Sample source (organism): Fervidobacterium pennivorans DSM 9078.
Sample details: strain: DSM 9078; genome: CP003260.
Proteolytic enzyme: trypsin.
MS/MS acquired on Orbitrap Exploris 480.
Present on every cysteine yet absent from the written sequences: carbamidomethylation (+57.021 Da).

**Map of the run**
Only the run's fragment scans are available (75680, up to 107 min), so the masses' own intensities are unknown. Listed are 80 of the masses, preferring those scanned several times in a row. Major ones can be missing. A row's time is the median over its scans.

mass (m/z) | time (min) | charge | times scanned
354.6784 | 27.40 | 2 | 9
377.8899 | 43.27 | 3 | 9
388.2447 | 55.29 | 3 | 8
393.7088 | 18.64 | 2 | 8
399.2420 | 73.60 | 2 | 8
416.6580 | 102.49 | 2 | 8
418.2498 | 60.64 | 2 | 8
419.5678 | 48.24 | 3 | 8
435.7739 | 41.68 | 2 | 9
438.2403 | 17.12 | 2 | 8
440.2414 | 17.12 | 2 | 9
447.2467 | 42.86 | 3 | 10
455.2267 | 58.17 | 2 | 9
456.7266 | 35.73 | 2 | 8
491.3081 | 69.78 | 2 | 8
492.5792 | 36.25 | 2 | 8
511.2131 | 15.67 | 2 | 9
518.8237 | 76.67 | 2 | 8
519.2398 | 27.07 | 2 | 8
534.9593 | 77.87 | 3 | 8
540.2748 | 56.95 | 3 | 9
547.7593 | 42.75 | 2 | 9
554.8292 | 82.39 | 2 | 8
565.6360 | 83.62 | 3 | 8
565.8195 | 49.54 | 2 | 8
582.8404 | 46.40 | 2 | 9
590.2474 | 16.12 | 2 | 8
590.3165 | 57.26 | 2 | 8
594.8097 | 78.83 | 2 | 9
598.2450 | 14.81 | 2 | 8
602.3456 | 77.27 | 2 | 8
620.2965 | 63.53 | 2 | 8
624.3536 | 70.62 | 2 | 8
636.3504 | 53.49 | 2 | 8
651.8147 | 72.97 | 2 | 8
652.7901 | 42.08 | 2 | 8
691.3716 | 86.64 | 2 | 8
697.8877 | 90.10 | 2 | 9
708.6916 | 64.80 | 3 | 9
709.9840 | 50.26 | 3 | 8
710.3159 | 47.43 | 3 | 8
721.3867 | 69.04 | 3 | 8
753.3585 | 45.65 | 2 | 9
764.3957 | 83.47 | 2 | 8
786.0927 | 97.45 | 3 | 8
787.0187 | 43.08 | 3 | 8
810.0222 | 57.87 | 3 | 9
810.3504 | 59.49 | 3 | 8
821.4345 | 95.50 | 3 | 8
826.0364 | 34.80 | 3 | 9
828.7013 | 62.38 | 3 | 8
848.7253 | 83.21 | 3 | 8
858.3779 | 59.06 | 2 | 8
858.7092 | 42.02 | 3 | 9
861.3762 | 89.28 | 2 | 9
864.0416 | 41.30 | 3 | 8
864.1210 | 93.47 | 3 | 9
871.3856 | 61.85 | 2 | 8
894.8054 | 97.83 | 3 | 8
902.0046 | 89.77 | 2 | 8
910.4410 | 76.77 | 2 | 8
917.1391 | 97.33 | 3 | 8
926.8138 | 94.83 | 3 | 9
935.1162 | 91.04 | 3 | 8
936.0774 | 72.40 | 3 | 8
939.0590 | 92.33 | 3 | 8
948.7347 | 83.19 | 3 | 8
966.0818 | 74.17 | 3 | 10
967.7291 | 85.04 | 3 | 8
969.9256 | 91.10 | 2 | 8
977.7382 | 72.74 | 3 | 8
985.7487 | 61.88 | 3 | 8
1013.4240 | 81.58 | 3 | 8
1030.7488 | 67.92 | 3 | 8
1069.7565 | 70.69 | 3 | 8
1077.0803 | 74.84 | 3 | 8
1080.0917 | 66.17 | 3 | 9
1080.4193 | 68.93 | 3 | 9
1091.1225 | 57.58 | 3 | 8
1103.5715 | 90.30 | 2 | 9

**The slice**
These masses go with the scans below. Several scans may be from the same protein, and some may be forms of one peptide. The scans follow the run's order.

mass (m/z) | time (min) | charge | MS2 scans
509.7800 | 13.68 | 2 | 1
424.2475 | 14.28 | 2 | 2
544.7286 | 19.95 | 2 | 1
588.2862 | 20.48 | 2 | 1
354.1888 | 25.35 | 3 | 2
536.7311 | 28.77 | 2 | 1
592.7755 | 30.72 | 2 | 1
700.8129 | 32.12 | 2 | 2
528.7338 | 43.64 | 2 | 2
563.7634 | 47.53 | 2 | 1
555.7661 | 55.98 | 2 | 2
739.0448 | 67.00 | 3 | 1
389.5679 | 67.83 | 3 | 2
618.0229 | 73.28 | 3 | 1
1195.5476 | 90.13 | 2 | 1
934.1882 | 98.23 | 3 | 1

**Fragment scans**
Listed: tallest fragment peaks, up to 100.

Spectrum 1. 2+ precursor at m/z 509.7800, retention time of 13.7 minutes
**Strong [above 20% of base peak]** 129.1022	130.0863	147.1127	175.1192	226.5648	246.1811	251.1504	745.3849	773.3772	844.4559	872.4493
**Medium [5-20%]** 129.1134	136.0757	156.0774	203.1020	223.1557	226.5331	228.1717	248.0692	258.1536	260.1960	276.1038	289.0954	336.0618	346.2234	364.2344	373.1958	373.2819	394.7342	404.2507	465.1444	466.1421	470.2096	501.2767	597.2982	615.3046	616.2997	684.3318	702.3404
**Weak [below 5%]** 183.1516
Fragment annotation: no ion series assigned
Hits: no peptide assigned

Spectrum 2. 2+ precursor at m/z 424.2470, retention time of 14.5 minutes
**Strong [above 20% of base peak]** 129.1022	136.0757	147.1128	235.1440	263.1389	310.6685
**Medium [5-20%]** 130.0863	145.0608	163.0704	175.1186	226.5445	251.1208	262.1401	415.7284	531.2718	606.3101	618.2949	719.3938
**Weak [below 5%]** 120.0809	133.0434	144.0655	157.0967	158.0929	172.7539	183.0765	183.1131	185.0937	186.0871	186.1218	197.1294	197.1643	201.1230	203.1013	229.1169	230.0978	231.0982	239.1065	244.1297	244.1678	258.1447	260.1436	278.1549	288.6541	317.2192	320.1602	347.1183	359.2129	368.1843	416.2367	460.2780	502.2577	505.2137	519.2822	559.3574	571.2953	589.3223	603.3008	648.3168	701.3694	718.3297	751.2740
Fragment annotation: y1-H2O (129.1022), y1-NH3 (130.0863), y1 (147.1128), y5++ (260.1436), y3 (317.2192), precursor-NH3++ (415.7284), y5-NH3 (502.2577), y5 (519.2822), b5 (531.2718), y6 (606.3101), b7 (701.3694), y7 (719.3938)
Hits:
- KLSSDGIK (0.95)
From: Methionine synthase (Ferpe_0975, H9UC42)

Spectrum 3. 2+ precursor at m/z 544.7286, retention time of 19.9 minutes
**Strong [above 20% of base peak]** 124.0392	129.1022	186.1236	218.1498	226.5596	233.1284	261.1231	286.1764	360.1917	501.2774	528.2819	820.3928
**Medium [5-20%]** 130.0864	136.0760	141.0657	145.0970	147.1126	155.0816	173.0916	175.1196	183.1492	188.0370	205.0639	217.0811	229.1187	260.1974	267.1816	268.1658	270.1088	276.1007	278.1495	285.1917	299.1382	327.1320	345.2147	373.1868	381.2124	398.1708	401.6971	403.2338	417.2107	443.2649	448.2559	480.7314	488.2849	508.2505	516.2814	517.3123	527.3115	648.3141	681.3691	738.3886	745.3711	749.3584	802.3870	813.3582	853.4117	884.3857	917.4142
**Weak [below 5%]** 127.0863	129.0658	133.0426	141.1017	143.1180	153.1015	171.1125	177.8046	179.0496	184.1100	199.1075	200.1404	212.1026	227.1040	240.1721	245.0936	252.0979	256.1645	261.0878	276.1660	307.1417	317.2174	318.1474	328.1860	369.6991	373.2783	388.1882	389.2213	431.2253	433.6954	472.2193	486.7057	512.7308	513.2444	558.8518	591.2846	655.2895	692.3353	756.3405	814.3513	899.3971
Fragment annotation: b2-CH4SO (141.0657), y1 (175.1196), b2 (205.0639), b3-CH4SO (212.1026), b3 (276.1007), y7-H2O++ (398.1708), y8-H2O++ (433.6954), y4 (508.2505), precursor-CH4SO++ (512.7308), y5-CH4SO (591.2846), y5 (655.2895), y6-CH4SO (692.3353), y7-CH4SO (749.3584), y6 (756.3405), y7 (813.3582), y8-CH4SO (820.3928), y8 (884.3857)
Hits:
- GM[Oxidation]AGTM[Oxidation]GFER (0.90)
From: Chemotaxis protein CheA (Ferpe_0477, H9UAS3)

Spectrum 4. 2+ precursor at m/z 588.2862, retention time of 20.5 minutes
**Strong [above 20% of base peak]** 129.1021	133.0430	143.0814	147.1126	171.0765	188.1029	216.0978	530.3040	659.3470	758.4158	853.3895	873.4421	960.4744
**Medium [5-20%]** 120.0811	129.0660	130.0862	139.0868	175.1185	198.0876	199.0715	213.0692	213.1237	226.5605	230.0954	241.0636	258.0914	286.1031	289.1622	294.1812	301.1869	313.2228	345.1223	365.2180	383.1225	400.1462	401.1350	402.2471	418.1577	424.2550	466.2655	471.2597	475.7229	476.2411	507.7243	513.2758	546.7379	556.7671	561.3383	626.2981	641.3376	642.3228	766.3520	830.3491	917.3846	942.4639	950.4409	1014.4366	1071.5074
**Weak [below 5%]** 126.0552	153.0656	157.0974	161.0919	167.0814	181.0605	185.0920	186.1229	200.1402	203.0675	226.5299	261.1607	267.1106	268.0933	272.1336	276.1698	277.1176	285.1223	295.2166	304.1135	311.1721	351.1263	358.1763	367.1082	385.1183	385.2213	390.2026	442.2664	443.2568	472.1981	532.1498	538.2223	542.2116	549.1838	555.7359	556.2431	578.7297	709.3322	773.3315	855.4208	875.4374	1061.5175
Fragment annotation: y1 (175.1185), a2 (188.1029), b2-H2O (198.0876), b2-NH3 (199.0715), SD internal (203.0675), b2 (216.0978), y2-NH3 (272.1336), b3-H2O (285.1223), b3-NH3 (286.1031), y2 (289.1622), TSD internal (304.1135), y3-NH3 (385.2213), b4-H2O (400.1462), y3 (402.2471), b4 (418.1577), y4-NH3 (513.2758), y4 (530.3040), y5-H2O (641.3376), y5-NH3 (642.3228), y5 (659.3470), y6 (758.4158), y7 (873.4421), y8-H2O (942.4639), y8 (960.4744), y9 (1061.5175)
Hits:
- NTSDVEQINR (0.99)
From: Chemotaxis protein CheA (Ferpe_0477, H9UAS3)
Probable second peptide in the scan: CPSGM[Oxidation]CTAFK (2+, m/z 587.74): y1 (147.1126), b2 (258.0914), y2 (294.1812), b3 (345.1223), y3 (365.2180), y4 (466.2655), y5 (626.2981), y6 (773.3315), y7 (830.3491), y8 (917.3846), y9 (1014.4366)

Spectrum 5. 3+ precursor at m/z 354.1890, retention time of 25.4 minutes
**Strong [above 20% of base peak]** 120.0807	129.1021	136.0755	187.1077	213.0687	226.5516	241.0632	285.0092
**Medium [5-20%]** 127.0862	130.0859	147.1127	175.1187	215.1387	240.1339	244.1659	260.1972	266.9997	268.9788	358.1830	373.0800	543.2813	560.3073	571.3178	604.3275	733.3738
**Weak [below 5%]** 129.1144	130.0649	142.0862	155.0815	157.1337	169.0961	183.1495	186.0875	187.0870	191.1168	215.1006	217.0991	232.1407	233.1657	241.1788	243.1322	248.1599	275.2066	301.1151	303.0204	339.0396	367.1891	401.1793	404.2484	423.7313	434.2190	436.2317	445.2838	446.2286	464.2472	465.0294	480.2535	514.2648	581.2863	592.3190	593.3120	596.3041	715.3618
Fragment annotation: y1-H2O (129.1021), y1-NH3 (130.0859), y1 (147.1127), a2 (187.1077), b2 (215.1006), y2 (275.2066), y6-H2O++ (358.1830), y6++ (367.1891), y3 (404.2484), y7++ (423.7313), y5 (604.3275), y6-H2O (715.3618), y6 (733.3738)
Hits:
- DVLEEAEKK (0.99)
From: Chemotaxis protein CheA (Ferpe_0477, H9UAS3)

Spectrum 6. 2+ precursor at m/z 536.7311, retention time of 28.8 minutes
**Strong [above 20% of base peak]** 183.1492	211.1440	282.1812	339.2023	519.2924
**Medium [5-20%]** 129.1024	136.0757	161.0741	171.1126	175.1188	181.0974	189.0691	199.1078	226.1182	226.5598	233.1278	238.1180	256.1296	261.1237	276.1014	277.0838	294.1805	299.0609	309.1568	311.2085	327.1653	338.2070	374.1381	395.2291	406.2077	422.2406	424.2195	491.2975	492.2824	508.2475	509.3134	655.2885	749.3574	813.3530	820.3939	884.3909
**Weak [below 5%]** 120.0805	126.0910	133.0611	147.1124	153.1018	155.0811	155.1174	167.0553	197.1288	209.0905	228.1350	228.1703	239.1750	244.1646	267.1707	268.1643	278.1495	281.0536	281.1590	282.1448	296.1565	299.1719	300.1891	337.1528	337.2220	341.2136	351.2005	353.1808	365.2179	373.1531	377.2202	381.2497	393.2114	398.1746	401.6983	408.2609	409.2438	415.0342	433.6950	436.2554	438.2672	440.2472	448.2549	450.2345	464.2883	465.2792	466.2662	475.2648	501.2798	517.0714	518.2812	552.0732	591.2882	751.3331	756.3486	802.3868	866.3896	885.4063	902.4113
Against scan 3, the neutral mass is about 16.00 Da lighter. Recurring here: that scan's y1, y4, y5, y7 and y8. Moved by the same mass: scan 3's b2 to 189.0691.
Fragment annotation: F immonium (120.0805), a2 (161.0741), y1 (175.1188), b2 (189.0691), y7-H2O++ (398.1746), y8-H2O++ (433.6950), y4 (508.2475), y5-CH4SO (591.2882), y5 (655.2885), y7-CH4SO (749.3574), y7 (813.3530), y8-CH4SO (820.3939), y8-H2O (866.3896), y8 (884.3909)
Hits:
- GMAGTM[Oxidation]GFER (0.90)
From: Chemotaxis protein CheA (Ferpe_0477, H9UAS3)

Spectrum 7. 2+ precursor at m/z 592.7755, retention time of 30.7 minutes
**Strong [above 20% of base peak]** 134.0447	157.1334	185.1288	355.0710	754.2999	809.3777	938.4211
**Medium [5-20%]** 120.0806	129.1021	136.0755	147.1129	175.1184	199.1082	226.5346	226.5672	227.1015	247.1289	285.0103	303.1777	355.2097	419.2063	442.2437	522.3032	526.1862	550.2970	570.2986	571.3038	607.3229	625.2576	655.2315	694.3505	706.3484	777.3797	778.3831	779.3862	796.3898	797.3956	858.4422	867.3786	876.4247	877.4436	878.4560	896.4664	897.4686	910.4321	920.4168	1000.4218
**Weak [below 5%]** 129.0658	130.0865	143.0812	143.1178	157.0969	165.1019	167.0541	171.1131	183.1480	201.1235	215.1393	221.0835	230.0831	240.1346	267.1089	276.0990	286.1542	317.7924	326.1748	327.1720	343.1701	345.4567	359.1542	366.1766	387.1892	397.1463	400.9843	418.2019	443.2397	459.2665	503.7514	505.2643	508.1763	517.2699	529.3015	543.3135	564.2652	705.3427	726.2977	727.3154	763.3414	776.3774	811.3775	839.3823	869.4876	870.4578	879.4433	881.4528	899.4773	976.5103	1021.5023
Fragment annotation: y1 (134.0447), a2 (157.1334), b2 (185.1288), y2 (247.1289), VEH internal (366.1766), HGSD internal (397.1463), a5 (522.3032), b5 (550.2970), b6 (607.3229), b7 (694.3505), y7-H2O (754.2999), b8 (809.3777), a9 (910.4321), b9-H2O (920.4168), b9 (938.4211), y9 (1000.4218)
Hits:
- AIVEHGSDELD (0.99)
From: Chemotaxis protein CheA (Ferpe_0477, H9UAS3)

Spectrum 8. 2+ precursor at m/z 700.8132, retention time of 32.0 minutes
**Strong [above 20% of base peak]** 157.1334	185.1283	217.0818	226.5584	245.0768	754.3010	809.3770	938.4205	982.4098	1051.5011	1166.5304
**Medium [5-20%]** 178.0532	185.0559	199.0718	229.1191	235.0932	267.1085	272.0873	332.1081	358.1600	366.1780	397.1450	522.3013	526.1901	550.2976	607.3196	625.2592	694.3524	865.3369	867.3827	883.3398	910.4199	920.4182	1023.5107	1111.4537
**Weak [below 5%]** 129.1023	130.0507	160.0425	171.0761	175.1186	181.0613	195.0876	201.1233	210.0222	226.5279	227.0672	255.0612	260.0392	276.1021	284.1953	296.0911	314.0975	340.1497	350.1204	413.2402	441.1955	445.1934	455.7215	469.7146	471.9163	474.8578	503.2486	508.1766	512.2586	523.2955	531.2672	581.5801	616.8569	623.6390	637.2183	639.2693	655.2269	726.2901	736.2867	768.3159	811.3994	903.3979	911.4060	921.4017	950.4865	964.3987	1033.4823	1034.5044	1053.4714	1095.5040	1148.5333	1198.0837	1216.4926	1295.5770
Against scan 7, this peptide measures about 216.08 Da heavier. The peaks in common include that scan's b2, b5, b6, b7, b8 and b9. Moved by the same mass: scan 7's y1 to 350.1204 (y3 here), y9 to 1216.4926 (y11 here).
Fragment annotation: a2 (157.1334), b2 (185.1283), HG internal (195.0876), VE-CO internal (201.1233), y2-H2O (217.0818), DE-H2O internal (227.0672), VE internal (229.1191), y2 (235.0932), DE internal (245.0768), EH internal (267.1085), b3 (284.1953), y3-H2O (332.1081), DEL-H2O internal (340.1497), y3 (350.1204), DEL internal (358.1600), VEH internal (366.1780), HGSD internal (397.1450), b4 (413.2402), y4-H2O (445.1934), b9++ (469.7146), a5 (522.3013), b5 (550.2976), b6 (607.3196), b7 (694.3524), b8 (809.3770), a9 (910.4199), b9-H2O (920.4182), b9 (938.4205), a10 (1023.5107), b10-H2O (1033.4823), b10 (1051.5011), b11-H2O (1148.5333), b11 (1166.5304), y11 (1216.4926), b12 (1295.5770)
Hits:
- AIVEHGSDELDES (0.99)
From: Chemotaxis protein CheA (Ferpe_0477, H9UAS3)

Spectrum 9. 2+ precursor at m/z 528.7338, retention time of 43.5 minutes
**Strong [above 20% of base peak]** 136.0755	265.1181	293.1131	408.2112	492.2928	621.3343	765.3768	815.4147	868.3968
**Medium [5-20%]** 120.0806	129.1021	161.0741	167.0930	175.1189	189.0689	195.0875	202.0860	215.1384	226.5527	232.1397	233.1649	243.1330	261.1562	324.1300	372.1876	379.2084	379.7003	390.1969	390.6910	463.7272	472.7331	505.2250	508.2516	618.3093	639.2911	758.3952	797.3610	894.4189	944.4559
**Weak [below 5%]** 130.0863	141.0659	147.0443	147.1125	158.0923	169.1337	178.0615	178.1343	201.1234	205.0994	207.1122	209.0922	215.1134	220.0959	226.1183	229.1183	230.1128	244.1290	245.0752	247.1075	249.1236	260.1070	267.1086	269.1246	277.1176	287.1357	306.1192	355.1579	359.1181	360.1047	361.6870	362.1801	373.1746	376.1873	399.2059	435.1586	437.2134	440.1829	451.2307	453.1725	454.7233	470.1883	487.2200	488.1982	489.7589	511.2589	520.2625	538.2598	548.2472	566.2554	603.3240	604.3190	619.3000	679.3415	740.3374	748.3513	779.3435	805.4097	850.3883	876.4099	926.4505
Compared with scan 6, this peptide measures about 15.99 Da lighter. Recurring here: scan 6's b2, y1 and y4. Moved by the same mass: that scan's y5 to 639.2911, y7 to 797.3610, y8 to 868.3968.
Fragment annotation: F immonium (120.0806), y1-NH3 (158.0923), a2 (161.0741), y1 (175.1189), b2 (189.0689), b3 (260.1070), y2-NH3 (287.1357), y3 (451.2307), y4 (508.2516), y5 (639.2911), y6 (740.3374), y7-H2O (779.3435), y7 (797.3610), y8-H2O (850.3883), y8 (868.3968)
Hits:
- GMAGTMGFER (0.99)
From: Chemotaxis protein CheA (Ferpe_0477, H9UAS3)
Probable second peptide in the scan: YEFIDENK (2+, m/z 529.25): y1 (147.1125), y2 (261.1562), b2 (293.1131), y3 (390.1969), b3 (440.1829), y4 (505.2250), y5 (618.3093), y6 (765.3768), y7 (894.4189)

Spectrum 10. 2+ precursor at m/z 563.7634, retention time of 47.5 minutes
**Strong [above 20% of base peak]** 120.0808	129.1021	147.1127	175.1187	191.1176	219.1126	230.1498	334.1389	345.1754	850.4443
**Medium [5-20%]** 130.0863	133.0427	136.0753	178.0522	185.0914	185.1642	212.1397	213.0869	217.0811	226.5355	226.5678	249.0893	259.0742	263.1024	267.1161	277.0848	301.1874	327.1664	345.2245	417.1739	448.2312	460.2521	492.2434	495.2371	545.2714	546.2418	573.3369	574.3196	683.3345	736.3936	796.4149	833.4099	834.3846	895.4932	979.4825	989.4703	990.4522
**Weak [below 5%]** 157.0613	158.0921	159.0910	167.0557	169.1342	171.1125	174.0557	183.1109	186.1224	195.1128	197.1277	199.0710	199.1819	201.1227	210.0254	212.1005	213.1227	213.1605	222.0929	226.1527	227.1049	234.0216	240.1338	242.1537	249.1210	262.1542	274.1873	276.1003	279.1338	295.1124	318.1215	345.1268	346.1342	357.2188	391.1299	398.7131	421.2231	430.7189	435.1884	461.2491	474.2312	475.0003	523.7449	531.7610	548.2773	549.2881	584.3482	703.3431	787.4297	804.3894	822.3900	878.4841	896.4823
Fragment annotation: Y immonium (136.0753), y1-NH3 (158.0921), y1 (175.1187), b2-CH4SO (213.0869), a2 (249.0893), b2-H2O (259.0742), y2 (274.1873), b2 (277.0848), y3 (345.2245), b3 (391.1299), y4 (460.2521), precursor-CH4SO++ (531.7610), y5 (573.3369), y6 (736.3936), y7-NH3 (833.4099), y7 (850.4443), y8 (979.4825)
Hits:
- M[Oxidation]ENYLDAVR (0.99)
From: Chemotaxis protein CheA (Ferpe_0477, H9UAS3)

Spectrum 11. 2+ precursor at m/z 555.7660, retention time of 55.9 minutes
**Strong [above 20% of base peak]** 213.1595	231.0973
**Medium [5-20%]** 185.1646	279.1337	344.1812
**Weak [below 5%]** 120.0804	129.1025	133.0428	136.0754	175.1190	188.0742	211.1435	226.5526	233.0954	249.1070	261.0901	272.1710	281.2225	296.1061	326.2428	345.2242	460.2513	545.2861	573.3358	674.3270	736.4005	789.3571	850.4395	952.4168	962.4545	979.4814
Against scan 10, the neutral mass is about 15.99 Da lighter. Shared peaks include scan 10's y1, y3, y4, y5, y6, y7 and y8. Shifted by that mass: scan 10's b2 to 261.0901.
Fragment annotation: Y immonium (136.0754), y1 (175.1190), a2 (233.0954), b2 (261.0901), y3 (345.2242), y4 (460.2513), y5 (573.3358), y6 (736.4005), y7 (850.4395), y8-NH3 (962.4545), y8 (979.4814)
Hits:
- MENYLDAVR (0.90)
From: Chemotaxis protein CheA (Ferpe_0477, H9UAS3)

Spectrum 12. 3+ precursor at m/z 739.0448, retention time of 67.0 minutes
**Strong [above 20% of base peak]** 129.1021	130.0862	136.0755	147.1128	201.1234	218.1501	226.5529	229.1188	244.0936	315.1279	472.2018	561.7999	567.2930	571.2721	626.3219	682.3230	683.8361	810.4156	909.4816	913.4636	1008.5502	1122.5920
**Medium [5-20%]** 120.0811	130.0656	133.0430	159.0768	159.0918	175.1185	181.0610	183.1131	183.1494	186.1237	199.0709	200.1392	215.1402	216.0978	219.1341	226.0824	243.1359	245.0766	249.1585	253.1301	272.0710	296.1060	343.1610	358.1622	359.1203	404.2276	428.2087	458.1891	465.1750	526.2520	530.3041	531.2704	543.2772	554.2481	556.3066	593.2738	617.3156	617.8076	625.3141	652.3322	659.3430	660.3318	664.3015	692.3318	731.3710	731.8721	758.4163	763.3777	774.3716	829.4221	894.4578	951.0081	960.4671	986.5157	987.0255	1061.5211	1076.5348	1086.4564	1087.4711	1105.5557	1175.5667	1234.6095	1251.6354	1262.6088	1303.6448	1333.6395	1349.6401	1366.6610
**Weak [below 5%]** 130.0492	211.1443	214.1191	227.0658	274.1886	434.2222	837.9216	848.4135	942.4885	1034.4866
Against scan 4, the neutral mass is about 1039.55 Da heavier. The peaks in common include that scan's y1, y4, y5, y6, y8 and y9.
Fragment annotation: y1 (175.1185), a2 (216.0978), b2-H2O (226.0824), b2-NH3 (227.0658), b2 (244.0936), b3 (315.1279), b4 (428.2087), y4 (530.3041), y9++ (531.2704), y11++ (652.3322), y5 (659.3430), y6 (758.4163), y14++ (837.9216), y15++ (894.4578), y16-NH3++ (942.4885), y16++ (951.0081), y8 (960.4671), y17++ (986.5157), y17++ isotope (987.0255), y9 (1061.5211), y10 (1175.5667), y11 (1303.6448)
Hits:
- NEALLELEKNTSDVEQINR (0.99)
From: Chemotaxis protein CheA (Ferpe_0477, H9UAS3)

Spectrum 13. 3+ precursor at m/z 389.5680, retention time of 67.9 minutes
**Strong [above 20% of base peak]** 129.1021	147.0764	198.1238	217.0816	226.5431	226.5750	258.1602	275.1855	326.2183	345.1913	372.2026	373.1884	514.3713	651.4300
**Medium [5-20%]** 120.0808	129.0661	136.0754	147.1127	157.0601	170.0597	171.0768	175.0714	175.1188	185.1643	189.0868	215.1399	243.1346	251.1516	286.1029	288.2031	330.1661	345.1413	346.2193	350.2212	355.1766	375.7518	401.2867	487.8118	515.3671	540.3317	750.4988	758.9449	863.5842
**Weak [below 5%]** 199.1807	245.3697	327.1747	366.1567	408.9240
Fragment annotation: a2 (147.0764), b2-H2O (157.0601), b2 (175.0714), y1 (175.1188), b3-H2O (286.1029), y2 (288.2031), y5++ (326.2183), SEL internal (330.1661), LVH internal (350.2212), y6++ (375.7518), y3 (401.2867), y8-H2O++ (487.8118), y4 (514.3713), y9++ (540.3317), y5 (651.4300), y6 (750.4988), y7 (863.5842)
Hits:
- SSELVHLLLR (0.99)
From: Methionine synthase (Ferpe_0975, H9UC42)

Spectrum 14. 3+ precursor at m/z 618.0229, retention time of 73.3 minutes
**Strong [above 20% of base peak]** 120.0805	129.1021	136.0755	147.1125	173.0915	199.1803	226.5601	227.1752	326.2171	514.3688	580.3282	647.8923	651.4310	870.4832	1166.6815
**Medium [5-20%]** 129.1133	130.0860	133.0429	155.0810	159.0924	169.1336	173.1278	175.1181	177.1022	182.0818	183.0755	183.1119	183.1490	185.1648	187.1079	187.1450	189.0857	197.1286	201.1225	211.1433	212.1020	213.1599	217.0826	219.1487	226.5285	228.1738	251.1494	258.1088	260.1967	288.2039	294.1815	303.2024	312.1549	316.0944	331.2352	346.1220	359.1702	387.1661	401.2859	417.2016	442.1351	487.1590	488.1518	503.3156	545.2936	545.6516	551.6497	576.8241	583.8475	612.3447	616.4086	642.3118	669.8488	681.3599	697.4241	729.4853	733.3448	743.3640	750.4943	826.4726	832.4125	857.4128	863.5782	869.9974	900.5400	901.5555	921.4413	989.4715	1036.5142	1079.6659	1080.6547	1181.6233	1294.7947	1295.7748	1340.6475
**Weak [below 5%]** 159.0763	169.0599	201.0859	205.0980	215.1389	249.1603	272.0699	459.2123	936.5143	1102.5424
Relative to scan 13, the neutral mass is about 685.36 Da heavier. Shared peaks include scan 13's y1, y2, y3, y4, y5, y5++, y6 and y7.
Fragment annotation: R immonium (129.1133), a2 (173.1278), y1 (175.1181), b2-H2O (183.1119), b2 (201.1225), y2 (288.2039), b3-H2O (312.1549), y5++ (326.2171), SEE internal (346.1220), y3 (401.2859), b4 (459.2123), y4 (514.3688), y15+++ (580.3282), y10++ (583.8475), precursor-NH3+++ (612.3447), y11++ (647.8923), y5 (651.4310), b12++ (669.8488), y12++ (697.4241), y6 (750.4943), y14++ (826.4726), y7 (863.5782), y15++ (869.9974), b9 (989.4715), y9 (1079.6659), b10 (1102.5424), y10 (1166.6815), y11 (1294.7947)
Hits:
- ISEEVKSSELVHLLLR (0.99)
From: Methionine synthase (Ferpe_0975, H9UC42)

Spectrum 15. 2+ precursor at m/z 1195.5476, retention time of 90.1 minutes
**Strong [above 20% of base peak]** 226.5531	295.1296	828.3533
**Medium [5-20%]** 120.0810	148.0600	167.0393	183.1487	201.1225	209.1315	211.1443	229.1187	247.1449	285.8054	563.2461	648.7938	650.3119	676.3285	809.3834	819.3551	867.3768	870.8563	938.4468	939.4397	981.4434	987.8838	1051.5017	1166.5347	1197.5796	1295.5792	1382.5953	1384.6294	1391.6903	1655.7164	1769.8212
Compared with scan 8, this peptide measures about 989.47 Da heavier. The peaks in common include scan 8's b8, b10, b11 and b12.
Fragment annotation: F immonium (120.0810), y1 (148.0600), y2 (295.1296), b7-H2O (676.3285), b8 (809.3834), b16-H2O++ (819.3551), b16++ (828.3533), b10 (1051.5017), b11 (1166.5347), b12 (1295.5792), b13 (1382.5953), b16 (1655.7164)
Hits:
- AIVEHGSDELDESSEGLVEVFE (0.90)
From: Chemotaxis protein CheA (Ferpe_0477, H9UAS3)

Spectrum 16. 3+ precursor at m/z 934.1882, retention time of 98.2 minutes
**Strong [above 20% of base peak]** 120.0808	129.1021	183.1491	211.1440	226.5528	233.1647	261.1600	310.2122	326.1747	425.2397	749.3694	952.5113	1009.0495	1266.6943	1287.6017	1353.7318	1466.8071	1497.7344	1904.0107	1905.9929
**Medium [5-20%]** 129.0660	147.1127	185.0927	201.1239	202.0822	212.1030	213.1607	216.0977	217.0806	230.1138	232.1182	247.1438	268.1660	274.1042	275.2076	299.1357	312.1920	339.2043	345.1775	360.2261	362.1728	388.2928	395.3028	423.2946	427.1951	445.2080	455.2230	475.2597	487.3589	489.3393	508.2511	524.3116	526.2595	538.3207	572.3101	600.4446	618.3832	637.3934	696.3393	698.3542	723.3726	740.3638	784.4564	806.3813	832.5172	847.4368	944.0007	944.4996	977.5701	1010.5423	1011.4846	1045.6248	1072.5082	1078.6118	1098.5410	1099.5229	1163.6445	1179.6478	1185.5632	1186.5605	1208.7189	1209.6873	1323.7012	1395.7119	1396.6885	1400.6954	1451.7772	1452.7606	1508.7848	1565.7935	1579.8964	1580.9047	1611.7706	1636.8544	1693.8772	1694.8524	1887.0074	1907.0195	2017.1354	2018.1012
Fragment annotation: F immonium (120.0808), y1-H2O (129.1021), y1 (147.1127), a2 (233.1647), b2 (261.1600), PIG internal (268.1660), y2 (275.2076), PLV internal (310.2122), PIGA internal (339.2043), b3 (360.2261), FVD internal (362.1728), y3 (388.2928), PLVL internal (423.2946), VDPL internal (425.2397), b4 (475.2597), y4 (489.3393), b5 (572.3101), y5 (618.3832), b7 (784.4564), y7 (832.5172), y15++ (847.4368), y17-NH3++ (944.0007), y17-NH3++ isotope (944.4996), y17++ (952.5113), y18++ (1009.0495), y9 (1045.6248), y21++ (1163.6445), y11 (1323.7012), y12 (1451.7772), y13 (1565.7935), y14 (1636.8544), y15 (1693.8772), y17-NH3 (1887.0074), y17 (1904.0107)
Hits:
- IFVDPLVLPIGANQDYNVTLETIKK (0.99)
From: Methionine synthase (Ferpe_0975, H9UC42)

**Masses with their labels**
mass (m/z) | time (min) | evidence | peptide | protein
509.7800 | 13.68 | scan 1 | no label | -
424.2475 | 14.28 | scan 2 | KLSSDGIK | Methionine synthase (H9UC42)
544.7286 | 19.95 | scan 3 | GM[Oxidation]AGTM[Oxidation]GFER | Chemotaxis protein CheA (H9UAS3)
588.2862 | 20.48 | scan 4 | NTSDVEQINR | Chemotaxis protein CheA (H9UAS3)
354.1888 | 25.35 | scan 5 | DVLEEAEKK | Chemotaxis protein CheA (H9UAS3)
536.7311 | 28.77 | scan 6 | GMAGTM[Oxidation]GFER | Chemotaxis protein CheA (H9UAS3)
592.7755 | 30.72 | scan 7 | AIVEHGSDELD | Chemotaxis protein CheA (H9UAS3)
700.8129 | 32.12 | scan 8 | AIVEHGSDELDES | Chemotaxis protein CheA (H9UAS3)
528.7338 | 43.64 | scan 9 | GMAGTMGFER | Chemotaxis protein CheA (H9UAS3)
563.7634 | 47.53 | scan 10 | M[Oxidation]ENYLDAVR | Chemotaxis protein CheA (H9UAS3)
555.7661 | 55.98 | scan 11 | MENYLDAVR | Chemotaxis protein CheA (H9UAS3)
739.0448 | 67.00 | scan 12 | NEALLELEKNTSDVEQINR | Chemotaxis protein CheA (H9UAS3)
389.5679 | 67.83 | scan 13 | SSELVHLLLR | Methionine synthase (H9UC42)
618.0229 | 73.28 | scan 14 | ISEEVKSSELVHLLLR | Methionine synthase (H9UC42)
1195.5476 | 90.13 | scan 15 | AIVEHGSDELDESSEGLVEVFE | Chemotaxis protein CheA (H9UAS3)
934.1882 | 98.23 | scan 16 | IFVDPLVLPIGANQDYNVTLETIKK | Methionine synthase (H9UC42)

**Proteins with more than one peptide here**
- Scans 2, 13, 14 and 16: 4 peptides of Methionine synthase (Ferpe_0975, H9UC42). These scans cover residues 481-512 and 573-588 of its 784 residues.
- Scans 3, 4, 5, 6, 7, 8, 9, 10, 11, 12 and 15: 8 peptides of Chemotaxis protein CheA (Ferpe_0477, H9UAS3). These scans cover residues 23-41, 51-60, 68-76, 103-124 and 174-182 of its 681 residues.